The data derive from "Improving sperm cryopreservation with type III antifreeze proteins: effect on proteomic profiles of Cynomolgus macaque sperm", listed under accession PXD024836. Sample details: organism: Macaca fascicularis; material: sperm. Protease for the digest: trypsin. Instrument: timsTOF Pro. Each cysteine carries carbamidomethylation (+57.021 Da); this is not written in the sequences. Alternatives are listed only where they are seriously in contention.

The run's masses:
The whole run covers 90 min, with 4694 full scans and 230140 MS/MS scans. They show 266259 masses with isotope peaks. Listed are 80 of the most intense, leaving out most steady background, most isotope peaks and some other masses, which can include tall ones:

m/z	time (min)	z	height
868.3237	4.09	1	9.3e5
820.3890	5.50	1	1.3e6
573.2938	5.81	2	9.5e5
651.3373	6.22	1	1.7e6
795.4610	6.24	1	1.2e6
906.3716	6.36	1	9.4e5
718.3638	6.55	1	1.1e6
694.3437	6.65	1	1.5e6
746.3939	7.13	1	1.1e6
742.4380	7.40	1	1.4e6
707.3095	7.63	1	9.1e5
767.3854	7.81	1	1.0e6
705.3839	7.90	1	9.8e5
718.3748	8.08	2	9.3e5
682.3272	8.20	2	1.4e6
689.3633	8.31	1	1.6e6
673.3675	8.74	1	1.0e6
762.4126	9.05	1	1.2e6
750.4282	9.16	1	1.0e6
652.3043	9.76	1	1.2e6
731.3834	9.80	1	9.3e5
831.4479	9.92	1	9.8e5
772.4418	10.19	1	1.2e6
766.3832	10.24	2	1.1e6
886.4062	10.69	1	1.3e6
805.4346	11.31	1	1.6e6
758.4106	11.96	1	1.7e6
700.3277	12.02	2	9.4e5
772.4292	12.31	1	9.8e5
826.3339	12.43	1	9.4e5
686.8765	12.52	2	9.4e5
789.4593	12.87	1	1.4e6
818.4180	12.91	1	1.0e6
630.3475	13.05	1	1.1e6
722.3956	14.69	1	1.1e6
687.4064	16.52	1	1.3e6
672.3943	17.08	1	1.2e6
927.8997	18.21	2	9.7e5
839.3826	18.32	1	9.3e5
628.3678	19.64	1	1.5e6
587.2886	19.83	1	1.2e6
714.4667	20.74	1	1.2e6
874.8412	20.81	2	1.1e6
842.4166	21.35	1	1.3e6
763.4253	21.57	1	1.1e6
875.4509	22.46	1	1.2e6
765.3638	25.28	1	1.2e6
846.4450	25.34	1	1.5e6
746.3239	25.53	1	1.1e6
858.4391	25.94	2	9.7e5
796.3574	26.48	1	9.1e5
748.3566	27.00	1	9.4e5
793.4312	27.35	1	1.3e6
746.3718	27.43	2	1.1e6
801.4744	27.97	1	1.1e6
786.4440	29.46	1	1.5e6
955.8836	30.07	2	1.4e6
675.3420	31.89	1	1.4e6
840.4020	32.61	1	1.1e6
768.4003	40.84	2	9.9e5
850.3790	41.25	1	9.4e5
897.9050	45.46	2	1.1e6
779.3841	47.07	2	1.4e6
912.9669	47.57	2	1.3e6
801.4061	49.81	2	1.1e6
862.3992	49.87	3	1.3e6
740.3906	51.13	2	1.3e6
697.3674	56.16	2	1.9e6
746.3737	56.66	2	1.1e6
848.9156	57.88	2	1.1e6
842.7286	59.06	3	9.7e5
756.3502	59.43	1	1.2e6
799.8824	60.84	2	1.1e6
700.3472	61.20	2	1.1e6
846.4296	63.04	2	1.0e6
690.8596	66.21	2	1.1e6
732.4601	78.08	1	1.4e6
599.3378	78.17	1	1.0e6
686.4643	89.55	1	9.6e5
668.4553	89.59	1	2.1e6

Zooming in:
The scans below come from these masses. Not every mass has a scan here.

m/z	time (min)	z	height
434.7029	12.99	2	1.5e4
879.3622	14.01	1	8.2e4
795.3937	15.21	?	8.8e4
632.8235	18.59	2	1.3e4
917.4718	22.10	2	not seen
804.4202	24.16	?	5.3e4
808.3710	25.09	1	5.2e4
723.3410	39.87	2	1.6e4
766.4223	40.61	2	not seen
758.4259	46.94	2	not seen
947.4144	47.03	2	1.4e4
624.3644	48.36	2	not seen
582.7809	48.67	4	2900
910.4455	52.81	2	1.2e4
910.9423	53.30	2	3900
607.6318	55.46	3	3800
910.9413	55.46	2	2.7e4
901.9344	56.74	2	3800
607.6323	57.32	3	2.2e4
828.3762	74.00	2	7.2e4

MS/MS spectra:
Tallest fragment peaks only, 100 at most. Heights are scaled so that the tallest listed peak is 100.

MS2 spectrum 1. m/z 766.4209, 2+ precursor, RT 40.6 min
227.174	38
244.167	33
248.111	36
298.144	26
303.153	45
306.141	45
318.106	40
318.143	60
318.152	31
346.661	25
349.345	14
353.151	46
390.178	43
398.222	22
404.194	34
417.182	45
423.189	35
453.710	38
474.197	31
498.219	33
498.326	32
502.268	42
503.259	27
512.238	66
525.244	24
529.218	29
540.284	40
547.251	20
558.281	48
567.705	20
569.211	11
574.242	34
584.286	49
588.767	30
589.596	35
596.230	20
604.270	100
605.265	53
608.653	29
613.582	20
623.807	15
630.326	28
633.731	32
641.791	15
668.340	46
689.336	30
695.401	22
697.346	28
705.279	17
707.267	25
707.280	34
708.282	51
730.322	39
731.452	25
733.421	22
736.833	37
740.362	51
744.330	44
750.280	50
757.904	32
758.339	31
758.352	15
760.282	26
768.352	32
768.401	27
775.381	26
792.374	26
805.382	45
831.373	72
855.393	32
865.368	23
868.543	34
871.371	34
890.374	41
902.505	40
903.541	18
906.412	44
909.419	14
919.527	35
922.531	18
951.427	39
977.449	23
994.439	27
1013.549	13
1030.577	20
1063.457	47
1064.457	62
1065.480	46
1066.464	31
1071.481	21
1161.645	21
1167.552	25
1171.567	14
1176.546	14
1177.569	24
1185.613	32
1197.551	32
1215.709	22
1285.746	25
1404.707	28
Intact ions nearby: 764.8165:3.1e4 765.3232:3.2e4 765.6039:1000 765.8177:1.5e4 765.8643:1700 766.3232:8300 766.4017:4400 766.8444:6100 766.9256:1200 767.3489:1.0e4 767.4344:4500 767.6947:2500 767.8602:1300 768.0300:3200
Leading candidate: M(ox)VAALQSNIQLISK
Probability: 90%
Assigned peaks: 502.27 b5, 757.90 prec-NH3++, 1185.61 b11, 318.15 b3, 630.33 b6, 1285.75 y12, 1030.58 y9, 1013.55 y9-NH3

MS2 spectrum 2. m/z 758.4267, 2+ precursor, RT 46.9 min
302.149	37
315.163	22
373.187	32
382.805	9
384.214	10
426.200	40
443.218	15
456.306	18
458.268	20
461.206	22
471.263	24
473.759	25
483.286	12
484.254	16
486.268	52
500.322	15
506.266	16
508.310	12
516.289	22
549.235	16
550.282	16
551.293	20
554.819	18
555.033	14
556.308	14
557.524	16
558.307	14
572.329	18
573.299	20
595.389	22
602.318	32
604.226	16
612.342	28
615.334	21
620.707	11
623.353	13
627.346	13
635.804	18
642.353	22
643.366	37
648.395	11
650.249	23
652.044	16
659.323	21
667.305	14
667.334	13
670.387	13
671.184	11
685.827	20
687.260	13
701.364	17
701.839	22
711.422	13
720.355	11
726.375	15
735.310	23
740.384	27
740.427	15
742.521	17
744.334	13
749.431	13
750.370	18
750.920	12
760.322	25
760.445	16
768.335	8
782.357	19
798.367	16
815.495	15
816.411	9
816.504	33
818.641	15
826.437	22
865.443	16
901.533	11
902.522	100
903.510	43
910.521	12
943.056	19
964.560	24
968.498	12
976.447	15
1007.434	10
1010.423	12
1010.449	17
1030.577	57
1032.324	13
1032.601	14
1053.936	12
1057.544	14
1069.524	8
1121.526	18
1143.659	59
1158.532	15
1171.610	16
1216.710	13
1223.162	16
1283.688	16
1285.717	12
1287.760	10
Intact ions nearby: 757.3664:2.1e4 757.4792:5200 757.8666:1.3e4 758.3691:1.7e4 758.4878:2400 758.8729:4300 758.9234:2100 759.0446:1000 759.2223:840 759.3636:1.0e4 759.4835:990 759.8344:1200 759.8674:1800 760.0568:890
Compared with scan 1, this peptide measures about 15.99 Da lighter. Shared peaks include that scan's y9 and y12. Moved by the same mass: scan 1's b5 to 486.27.
Leading candidate: MVAALQSNIQLISK
Probability: 90%
Assigned peaks: 902.52 y8, 1143.66 y10, 1030.58 y9, 486.27 b5, 302.15 b3, 643.37 y12++, 373.19 b4, 315.16 internal-SNI, 572.33 y10++, 701.36 b7, 798.37 b8-NH3, 815.50 y7, 443.22 internal-LQSN, 749.43 prec-H2O++, 1285.72 y12

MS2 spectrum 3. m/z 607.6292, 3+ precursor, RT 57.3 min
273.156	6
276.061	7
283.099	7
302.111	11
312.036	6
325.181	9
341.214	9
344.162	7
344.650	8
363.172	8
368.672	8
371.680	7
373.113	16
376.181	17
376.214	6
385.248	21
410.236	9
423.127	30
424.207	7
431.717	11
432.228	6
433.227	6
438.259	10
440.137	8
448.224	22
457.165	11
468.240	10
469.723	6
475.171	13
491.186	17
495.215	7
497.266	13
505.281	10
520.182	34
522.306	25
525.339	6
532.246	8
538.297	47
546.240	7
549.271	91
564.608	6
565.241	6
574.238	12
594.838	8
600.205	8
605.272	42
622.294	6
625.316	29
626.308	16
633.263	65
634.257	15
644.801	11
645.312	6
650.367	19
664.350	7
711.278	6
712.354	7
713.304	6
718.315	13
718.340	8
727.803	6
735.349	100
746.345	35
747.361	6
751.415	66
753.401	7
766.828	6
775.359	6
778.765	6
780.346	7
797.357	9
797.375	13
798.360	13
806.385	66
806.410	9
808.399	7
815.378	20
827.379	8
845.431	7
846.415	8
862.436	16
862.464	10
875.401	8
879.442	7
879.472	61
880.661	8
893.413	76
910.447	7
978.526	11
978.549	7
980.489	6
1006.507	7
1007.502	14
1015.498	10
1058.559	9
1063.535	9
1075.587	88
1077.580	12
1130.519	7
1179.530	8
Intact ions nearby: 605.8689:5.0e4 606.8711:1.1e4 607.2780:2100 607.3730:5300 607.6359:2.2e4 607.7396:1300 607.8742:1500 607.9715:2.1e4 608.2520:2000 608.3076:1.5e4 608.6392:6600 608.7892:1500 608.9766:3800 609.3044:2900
Leading candidate: QIVSSQN(deam)GLSAWTSWR
Probability: 85%
Could also be: another sequence or form [15%]
Assigned peaks: 735.35 y5, 549.27 y4, 893.41 y7, 806.39 y6, 625.32 b6-H2O, 448.22 y3, 815.38 b8, 626.31 b6-NH3, 798.36 b8-NH3, 797.38 b8-H2O, 718.32 y5-NH3, 497.27 b5-H2O, 644.80 y11-H2O++, 1015.50 b10, 341.21 b3, 410.24 b4-H2O, 532.25 y4-NH3, 875.40 y7-H2O, 1006.51 y8, 910.45 b9-H2O

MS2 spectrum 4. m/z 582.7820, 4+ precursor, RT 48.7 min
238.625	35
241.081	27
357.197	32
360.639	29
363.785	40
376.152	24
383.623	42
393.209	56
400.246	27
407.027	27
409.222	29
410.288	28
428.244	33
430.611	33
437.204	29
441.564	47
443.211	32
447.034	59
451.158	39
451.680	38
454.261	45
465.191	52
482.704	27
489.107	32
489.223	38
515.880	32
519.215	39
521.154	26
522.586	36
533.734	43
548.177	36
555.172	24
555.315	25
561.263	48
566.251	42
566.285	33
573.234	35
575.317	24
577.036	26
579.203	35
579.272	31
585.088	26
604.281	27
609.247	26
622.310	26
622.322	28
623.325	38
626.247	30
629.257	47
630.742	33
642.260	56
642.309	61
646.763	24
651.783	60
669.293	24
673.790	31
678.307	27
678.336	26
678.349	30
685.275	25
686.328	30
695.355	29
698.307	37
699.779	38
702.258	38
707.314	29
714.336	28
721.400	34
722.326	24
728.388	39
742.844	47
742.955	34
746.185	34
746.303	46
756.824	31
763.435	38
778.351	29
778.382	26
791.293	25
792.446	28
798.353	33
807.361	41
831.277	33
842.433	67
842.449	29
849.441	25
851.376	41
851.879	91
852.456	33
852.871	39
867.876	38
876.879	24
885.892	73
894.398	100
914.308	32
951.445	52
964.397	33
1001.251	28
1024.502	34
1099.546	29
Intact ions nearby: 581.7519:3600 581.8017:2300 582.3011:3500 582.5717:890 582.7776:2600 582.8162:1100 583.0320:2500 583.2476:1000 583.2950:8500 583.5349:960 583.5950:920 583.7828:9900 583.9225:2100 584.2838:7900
Leading candidate: SLNLLSSEGGSHEHDINFLMK
Probability: 60%
Could also be: another sequence or form [40%]
Assigned peaks: 894.40 y16++, 885.89 y16-NH3++, 642.31 y10++, 742.84 y13++, 807.36 y14++, 428.24 b4, 798.35 y14-H2O++, 714.34 y12++

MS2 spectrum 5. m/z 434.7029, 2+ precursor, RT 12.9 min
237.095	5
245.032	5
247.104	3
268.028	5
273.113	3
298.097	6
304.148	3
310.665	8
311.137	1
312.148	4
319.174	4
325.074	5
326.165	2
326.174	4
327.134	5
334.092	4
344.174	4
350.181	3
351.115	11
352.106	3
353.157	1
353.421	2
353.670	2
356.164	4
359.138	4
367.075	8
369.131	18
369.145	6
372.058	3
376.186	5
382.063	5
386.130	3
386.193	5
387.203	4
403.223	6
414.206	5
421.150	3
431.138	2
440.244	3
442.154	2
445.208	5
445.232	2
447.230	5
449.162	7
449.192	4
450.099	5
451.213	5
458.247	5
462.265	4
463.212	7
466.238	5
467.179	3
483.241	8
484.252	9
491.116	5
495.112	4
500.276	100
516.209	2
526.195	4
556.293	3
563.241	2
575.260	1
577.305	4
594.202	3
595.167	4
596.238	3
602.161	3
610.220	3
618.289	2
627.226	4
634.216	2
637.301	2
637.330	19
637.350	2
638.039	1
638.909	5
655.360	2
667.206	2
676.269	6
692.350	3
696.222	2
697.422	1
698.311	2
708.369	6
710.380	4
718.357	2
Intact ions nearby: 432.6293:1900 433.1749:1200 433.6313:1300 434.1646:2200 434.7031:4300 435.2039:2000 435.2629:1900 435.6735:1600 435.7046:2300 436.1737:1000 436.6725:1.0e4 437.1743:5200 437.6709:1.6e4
Leading candidate: CAHPLDR
Probability: 90%
Assigned peaks: 500.28 y4, 369.13 b3, 351.12 b3-H2O, 483.24 y4-NH3, 310.67 y5-NH3++, 708.37 y6, 403.22 y3, 676.27 b6-H2O, 386.19 y3-NH3, 319.17 y5++, 273.11 y2-NH3, 326.17 internal-PLD, 637.35 y5

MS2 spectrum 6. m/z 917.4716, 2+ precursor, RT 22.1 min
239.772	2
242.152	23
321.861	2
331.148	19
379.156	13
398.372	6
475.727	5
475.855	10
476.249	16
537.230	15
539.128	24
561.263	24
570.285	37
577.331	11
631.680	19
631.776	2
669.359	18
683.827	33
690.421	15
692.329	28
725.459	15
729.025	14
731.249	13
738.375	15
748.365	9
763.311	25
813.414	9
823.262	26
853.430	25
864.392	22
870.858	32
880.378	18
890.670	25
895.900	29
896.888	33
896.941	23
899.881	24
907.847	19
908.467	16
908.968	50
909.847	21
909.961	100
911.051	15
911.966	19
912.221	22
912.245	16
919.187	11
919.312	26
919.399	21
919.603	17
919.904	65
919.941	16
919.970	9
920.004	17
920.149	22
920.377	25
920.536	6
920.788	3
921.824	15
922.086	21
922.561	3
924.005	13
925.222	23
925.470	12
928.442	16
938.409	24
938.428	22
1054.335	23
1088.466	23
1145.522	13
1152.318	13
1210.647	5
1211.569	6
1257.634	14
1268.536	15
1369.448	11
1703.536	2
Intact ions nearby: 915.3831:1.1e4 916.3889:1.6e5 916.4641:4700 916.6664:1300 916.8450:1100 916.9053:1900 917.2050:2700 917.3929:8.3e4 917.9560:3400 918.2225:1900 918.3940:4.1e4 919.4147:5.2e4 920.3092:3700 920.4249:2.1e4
Leading candidate: unidentified

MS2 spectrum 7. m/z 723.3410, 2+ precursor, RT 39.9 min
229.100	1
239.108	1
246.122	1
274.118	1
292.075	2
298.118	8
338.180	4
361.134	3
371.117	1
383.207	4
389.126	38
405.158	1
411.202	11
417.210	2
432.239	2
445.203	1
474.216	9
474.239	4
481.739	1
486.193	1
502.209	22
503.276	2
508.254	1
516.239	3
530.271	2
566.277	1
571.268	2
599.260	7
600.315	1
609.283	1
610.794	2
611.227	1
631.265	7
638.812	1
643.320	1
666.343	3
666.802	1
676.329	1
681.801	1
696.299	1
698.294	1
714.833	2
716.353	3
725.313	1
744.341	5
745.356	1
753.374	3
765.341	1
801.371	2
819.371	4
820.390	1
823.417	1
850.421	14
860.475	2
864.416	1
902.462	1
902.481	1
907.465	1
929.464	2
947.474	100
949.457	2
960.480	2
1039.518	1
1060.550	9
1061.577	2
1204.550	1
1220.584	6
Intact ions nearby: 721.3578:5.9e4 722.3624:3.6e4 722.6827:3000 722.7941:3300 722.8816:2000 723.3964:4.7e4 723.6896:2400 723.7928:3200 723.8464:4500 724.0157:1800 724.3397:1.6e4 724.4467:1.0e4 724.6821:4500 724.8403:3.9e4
Leading candidate: IDCPHTGIVDYR
Probability: 45%
Could also be: another sequence or form [55%]
Assigned peaks: 338.18 y2, 960.48 y8, 714.83 prec-NH3++, 486.19 b4, 823.42 y7, 609.28 y10++, 666.80 y11++, 1039.52 y9-H2O

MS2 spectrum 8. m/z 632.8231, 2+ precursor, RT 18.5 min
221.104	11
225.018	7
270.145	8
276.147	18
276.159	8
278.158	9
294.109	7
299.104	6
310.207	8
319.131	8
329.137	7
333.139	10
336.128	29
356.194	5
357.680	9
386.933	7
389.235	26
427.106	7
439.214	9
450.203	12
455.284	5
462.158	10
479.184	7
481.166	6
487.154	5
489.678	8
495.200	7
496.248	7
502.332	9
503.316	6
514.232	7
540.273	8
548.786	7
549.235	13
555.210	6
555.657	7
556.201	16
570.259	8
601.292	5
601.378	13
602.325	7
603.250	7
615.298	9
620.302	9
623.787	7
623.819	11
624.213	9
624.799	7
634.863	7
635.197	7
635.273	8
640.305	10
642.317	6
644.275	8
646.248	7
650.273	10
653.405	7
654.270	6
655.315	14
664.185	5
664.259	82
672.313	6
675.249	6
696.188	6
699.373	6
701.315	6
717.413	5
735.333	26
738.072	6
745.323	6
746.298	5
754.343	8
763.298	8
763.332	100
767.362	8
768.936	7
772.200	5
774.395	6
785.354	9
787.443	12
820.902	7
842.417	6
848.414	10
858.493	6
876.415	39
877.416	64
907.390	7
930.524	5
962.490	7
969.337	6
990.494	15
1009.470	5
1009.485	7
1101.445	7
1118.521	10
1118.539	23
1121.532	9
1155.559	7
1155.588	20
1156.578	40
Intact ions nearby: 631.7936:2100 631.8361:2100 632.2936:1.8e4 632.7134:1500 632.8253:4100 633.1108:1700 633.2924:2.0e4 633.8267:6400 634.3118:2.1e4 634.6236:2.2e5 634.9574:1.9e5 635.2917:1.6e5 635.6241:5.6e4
Leading candidate: HT(-h2o)DAAADVLLEK
Probability: 65%
Could also be: HTD(-h2o)AAADVLLEK [20%]; another sequence or form [15%]
Too few site-determining ions to place the modification firmly.
Assigned peaks for the first candidate: 763.33 b8, 664.26 b7, 876.42 b9, 336.13 b3, 389.24 y3, 735.33 a8, 1118.54 b11, 601.38 y5, 549.24 b6, 787.44 y7, 623.82 prec-H2O++, 221.10 b2, 502.33 y4, 276.16 y2, 646.25 b7-H2O, 745.32 b8-H2O, 858.49 y8, 455.28 internal-VLLE

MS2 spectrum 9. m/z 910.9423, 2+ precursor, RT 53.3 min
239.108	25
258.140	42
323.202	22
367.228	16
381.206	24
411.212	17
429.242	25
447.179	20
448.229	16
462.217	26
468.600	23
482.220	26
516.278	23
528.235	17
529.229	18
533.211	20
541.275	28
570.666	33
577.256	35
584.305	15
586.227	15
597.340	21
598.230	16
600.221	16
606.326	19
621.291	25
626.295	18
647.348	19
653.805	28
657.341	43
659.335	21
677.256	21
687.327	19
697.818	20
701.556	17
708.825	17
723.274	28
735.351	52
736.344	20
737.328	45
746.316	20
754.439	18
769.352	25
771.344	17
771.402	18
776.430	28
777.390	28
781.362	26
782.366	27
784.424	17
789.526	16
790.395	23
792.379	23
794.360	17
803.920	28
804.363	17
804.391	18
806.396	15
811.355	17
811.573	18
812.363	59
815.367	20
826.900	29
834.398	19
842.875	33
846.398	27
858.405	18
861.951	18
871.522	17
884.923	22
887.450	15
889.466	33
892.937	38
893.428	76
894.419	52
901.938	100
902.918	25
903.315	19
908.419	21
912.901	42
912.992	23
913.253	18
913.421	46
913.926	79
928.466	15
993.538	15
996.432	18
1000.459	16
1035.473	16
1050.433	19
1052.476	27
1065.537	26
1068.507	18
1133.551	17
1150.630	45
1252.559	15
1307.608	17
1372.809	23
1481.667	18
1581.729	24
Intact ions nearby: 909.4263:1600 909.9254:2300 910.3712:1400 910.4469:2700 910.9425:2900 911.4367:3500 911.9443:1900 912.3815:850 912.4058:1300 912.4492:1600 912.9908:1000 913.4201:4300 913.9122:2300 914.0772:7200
Leading candidate: not identified

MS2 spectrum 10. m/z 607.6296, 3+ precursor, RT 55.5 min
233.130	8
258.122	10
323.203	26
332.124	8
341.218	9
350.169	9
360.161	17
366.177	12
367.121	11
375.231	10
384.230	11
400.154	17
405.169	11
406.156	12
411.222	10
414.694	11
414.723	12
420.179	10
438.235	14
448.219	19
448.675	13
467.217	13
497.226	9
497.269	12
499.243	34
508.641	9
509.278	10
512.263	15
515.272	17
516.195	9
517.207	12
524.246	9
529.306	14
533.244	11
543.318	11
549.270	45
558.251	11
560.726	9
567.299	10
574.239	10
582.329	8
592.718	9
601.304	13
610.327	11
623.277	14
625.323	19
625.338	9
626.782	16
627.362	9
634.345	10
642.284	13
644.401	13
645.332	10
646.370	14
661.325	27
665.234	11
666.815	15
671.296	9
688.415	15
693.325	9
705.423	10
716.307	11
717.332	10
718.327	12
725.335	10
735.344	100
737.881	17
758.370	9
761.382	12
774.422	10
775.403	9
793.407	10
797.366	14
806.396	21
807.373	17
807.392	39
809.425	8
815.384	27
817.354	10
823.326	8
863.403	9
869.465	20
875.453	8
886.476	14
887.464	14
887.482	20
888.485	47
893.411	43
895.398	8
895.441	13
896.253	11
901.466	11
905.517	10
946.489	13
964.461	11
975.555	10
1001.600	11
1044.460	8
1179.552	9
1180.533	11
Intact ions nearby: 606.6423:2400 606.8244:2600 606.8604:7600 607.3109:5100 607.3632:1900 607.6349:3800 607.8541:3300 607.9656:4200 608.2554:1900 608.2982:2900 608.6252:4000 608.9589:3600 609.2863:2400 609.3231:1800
Same precursor as scan 3, but 2 min earlier. Recurring here: that scan's b3, b8, y3, y4, y5, y6 and y7.
Leading candidate: QIVSSQN(deam)GLSAWTSWR
Probability: 98%
Assigned peaks: 735.34 y5, 549.27 y4, 893.41 y7, 815.38 b8, 323.20 b3-H2O, 806.40 y6, 448.22 y3, 515.27 b5, 797.37 b8-H2O, 497.27 b5-H2O, 718.33 y5-NH3, 411.22 b4-NH3, 717.33 y5-H2O, 341.22 b3, 758.37 b7, 625.34 b6-H2O

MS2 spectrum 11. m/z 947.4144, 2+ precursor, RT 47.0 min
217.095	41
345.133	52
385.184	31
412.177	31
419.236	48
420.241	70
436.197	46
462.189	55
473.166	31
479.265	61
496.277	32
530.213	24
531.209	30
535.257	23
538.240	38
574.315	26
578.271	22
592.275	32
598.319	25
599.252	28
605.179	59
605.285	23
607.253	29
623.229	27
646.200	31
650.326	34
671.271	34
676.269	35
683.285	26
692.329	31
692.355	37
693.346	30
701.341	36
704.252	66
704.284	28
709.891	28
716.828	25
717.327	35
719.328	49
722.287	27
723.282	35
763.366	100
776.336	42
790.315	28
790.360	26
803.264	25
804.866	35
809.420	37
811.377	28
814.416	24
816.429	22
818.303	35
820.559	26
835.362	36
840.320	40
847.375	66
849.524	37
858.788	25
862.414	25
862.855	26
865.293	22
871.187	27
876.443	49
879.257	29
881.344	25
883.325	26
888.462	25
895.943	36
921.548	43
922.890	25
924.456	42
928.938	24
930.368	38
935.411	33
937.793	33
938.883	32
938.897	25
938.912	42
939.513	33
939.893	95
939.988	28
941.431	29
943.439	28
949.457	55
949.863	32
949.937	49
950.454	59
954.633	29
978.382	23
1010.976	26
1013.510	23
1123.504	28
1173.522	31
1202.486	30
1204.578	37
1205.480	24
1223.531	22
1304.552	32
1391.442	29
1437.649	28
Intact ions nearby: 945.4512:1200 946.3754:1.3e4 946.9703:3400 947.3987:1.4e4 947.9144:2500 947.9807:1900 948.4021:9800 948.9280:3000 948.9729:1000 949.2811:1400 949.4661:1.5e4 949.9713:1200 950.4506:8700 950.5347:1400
Leading candidate: AENFCVCHLATGDMLR
Probability: 99%
Assigned peaks: 763.37 y7, 847.38 y14++, 704.25 b6-NH3, 462.19 b4, 876.44 y8, 419.24 y3, 938.91 prec-NH3++, 717.33 y12++ isotope, 692.33 y6, 1173.52 y10, 1202.49 b10, 790.36 y13++, 716.83 y12++, 1013.51 y9, 578.27 y10-H2O++

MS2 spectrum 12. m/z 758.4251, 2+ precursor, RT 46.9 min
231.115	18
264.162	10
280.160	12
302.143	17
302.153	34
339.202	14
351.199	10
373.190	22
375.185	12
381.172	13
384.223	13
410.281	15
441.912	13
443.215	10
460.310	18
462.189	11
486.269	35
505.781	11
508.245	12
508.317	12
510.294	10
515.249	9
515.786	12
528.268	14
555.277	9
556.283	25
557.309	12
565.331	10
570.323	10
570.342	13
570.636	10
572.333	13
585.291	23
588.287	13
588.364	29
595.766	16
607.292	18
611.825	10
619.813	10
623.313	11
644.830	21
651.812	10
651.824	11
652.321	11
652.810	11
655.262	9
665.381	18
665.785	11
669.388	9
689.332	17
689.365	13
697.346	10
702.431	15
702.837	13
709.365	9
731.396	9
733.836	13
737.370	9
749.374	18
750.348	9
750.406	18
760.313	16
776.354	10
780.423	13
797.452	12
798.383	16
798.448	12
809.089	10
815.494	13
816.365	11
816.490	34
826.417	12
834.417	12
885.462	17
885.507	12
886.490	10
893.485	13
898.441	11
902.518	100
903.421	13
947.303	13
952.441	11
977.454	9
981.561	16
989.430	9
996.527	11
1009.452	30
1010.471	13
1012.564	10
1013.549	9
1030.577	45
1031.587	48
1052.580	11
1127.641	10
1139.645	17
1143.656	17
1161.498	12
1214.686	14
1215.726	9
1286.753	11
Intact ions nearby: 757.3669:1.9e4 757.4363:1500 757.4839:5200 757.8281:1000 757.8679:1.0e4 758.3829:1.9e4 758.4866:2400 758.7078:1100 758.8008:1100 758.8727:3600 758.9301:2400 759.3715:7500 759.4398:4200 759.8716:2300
Same precursor as scan 2 and at about the same time. Shared peaks include that scan's b3, b4, b5, y7, y8, y9, y10 and y10++.
Leading candidate: MVAALQSNIQLISK
Probability: 99%
Assigned peaks: 902.52 y8, 1031.59 y9 isotope, 1030.58 y9, 486.27 b5, 302.15 b3, 588.36 y5, 373.19 b4, 460.31 y4, 231.12 b2, 1143.66 y10, 798.38 b8-NH3, 1214.69 y11, 815.49 y7, 384.22 internal-AALQ, 572.33 y10++, 798.45 y7-NH3, 885.51 y8-NH3, 515.79 y9++, 1012.56 y9-H2O, 1013.55 y9-NH3

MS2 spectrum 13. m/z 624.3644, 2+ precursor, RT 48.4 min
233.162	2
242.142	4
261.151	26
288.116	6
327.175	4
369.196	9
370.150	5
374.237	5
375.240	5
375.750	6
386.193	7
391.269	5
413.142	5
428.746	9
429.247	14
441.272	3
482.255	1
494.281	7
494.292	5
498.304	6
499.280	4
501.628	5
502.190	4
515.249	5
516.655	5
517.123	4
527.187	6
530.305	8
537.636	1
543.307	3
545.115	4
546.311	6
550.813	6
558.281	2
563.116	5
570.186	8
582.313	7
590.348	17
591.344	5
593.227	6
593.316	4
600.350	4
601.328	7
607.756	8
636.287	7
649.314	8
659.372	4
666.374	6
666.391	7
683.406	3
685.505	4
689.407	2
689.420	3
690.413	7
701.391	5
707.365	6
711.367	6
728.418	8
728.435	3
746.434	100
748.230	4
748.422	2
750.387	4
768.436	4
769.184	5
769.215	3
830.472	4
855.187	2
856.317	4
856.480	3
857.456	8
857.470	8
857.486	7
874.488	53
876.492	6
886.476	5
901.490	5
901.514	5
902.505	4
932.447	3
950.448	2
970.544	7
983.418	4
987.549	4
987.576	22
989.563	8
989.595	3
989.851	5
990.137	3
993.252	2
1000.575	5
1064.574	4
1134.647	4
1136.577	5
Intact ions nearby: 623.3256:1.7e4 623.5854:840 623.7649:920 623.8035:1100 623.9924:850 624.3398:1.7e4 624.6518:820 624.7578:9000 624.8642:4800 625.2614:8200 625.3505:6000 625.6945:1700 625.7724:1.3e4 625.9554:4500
Leading candidate: LFLQGVTLAGTK
Probability: 99%
Assigned peaks: 746.43 y8, 874.49 y9, 987.58 y10, 590.35 y6, 428.75 y9-H2O++, 857.47 y9-NH3, 728.42 y8-H2O, 970.54 y10-NH3, 494.29 y10++, 1000.58 b10, 374.24 b3, 1134.65 y11, 856.48 y9-H2O, 689.42 y7, 233.16 a2

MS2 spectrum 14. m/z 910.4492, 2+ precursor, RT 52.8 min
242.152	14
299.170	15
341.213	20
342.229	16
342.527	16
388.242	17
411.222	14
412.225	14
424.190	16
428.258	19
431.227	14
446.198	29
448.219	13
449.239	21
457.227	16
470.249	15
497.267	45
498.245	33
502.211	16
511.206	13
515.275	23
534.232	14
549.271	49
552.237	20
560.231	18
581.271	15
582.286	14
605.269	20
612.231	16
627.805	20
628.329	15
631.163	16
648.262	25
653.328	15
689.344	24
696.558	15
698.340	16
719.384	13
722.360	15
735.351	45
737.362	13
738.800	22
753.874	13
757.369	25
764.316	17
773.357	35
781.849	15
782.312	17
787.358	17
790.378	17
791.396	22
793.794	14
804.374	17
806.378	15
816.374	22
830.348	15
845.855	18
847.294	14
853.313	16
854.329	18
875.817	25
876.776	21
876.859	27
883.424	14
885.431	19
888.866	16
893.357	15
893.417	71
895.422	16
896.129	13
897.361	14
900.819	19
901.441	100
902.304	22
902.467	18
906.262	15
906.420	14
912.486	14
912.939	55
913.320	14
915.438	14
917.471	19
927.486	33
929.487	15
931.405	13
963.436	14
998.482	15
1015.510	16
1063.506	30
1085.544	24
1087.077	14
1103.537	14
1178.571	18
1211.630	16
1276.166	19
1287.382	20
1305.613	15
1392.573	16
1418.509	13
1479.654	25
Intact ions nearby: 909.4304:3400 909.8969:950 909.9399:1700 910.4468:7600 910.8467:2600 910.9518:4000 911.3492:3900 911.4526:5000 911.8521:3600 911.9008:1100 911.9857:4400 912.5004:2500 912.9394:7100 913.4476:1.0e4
Compared with scan 3, the neutral mass is about 0.98 Da lighter. The peaks in common include that scan's b3, y3, y4, y5, y6 and y7.
Leading candidate: QIVSSQNGLSAWTSWR
Probability: 90%
Assigned peaks: 901.44 prec-H2O++, 893.42 y7, 549.27 y4, 497.27 b5-H2O, 735.35 y5, 498.25 b5-NH3, 927.49 b9, 1063.51 y9, 446.20 internal-SAWT, 757.37 b7, 1479.65 y13, 1085.54 b11, 515.28 b5, 341.21 b3, 428.26 b4, 653.33 y11++, 806.38 y6, 1305.61 y11, 411.22 b4-NH3, 242.15 b2, 448.22 y3

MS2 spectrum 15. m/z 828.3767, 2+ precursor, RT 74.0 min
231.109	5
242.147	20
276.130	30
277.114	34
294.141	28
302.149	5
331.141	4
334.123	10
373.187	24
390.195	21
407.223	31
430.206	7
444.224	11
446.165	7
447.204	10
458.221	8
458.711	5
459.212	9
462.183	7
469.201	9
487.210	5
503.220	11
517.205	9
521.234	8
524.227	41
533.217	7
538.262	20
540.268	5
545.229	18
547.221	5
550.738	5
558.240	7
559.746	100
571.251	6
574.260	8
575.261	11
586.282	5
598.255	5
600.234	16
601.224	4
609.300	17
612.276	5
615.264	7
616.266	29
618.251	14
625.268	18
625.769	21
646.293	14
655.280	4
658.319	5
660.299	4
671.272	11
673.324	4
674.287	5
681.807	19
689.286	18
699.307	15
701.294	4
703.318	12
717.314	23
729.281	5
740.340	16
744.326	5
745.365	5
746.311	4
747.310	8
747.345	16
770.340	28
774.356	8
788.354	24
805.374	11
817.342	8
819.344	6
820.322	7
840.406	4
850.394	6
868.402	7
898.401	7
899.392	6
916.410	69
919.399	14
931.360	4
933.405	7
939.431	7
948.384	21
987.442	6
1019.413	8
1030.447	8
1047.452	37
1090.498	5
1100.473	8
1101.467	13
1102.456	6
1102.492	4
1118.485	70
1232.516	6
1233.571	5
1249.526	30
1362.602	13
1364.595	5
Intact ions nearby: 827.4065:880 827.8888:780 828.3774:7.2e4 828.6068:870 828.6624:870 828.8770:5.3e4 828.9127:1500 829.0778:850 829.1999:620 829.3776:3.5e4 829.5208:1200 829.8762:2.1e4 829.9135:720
Leading candidate: VAMQDATAQMAMLQF
Probability: 99%
Assigned peaks: 1118.49 b11, 916.41 b9, 1047.45 b10, 277.11 y2-NH3, 407.22 y3, 1249.53 b12, 276.13 y2-H2O, 616.27 b6, 770.34 b8-H2O, 294.14 y2, 373.19 internal-MLQ, 788.35 b8, 717.31 b7, 390.20 y3-NH3, 538.26 y4, 242.15 internal-LQ, 545.23 b5, 609.30 y5, 740.34 y6, 699.31 b7-H2O, 1362.60 b13, 1101.47 b11-NH3, 444.22 internal-AMLQ, 334.12 internal-MAM, 447.20 internal-MAML, 1100.47 b11-H2O, 521.23 y4-NH3, 939.43 y8, 868.40 y7, 898.40 b9-H2O, 430.21 b4, 446.17 internal-AMQD, 899.39 b9-NH3, 598.26 b6-H2O, 302.15 b3, 331.14 internal-AMQ

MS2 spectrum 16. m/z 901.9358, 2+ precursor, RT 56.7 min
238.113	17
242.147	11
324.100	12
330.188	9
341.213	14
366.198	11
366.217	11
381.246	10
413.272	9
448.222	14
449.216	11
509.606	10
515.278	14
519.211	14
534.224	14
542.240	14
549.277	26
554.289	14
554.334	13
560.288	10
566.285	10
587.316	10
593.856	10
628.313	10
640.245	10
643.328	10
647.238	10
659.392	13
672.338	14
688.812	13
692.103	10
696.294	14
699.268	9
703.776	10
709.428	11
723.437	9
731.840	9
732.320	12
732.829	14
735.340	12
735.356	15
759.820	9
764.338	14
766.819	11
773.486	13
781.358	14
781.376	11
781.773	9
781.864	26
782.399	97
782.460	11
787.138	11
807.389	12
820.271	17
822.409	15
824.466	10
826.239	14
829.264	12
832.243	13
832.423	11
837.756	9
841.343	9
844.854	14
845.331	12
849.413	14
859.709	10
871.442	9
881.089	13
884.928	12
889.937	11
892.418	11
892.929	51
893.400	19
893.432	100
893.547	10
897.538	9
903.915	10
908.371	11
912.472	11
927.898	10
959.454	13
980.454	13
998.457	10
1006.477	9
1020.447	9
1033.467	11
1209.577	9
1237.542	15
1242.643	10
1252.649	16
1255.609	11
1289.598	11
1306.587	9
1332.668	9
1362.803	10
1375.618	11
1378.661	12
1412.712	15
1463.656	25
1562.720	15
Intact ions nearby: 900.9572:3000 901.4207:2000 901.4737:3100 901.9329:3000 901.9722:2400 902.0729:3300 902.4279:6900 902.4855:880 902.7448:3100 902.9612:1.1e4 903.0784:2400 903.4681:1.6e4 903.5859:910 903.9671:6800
Leading candidate: QIVSSQN(-nh3)GLSAWTSWR
Probability: 30%
Could also be: QIVSSQ(-nh3)NGLSAWTSWR [15%]; another sequence or form [55%]
Too few site-determining ions to place the modification firmly.
Assigned peaks for the first candidate: 893.43 y7, 892.93 prec-H2O++, 549.28 y4, 735.36 y5, 341.21 b3, 515.28 b5, 448.22 y3, 980.45 b10-NH3, 242.15 b2, 1375.62 y12, 781.38 y14++, 731.84 y13++

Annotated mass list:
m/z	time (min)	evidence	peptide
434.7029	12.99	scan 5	CAHPLDR
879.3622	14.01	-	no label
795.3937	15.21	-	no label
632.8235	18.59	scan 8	HT(-h2o)DAAADVLLEK (site uncertain)
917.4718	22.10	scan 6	no label
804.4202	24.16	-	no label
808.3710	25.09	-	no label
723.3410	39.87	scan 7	IDCPHTGIVDYR (only a guess)
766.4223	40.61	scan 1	M(ox)VAALQSNIQLISK
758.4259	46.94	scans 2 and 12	MVAALQSNIQLISK
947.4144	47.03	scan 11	AENFCVCHLATGDMLR
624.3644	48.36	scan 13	LFLQGVTLAGTK
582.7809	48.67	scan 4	SLNLLSSEGGSHEHDINFLMK (uncertain)
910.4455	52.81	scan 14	QIVSSQNGLSAWTSWR
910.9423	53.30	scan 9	no label
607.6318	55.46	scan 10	QIVSSQN(deam)GLSAWTSWR
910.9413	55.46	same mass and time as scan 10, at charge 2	QIVSSQN(deam)GLSAWTSWR
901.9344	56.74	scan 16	QIVSSQN(-nh3)GLSAWTSWR (only a guess)
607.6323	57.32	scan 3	QIVSSQN(deam)GLSAWTSWR
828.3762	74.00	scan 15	VAMQDATAQMAMLQF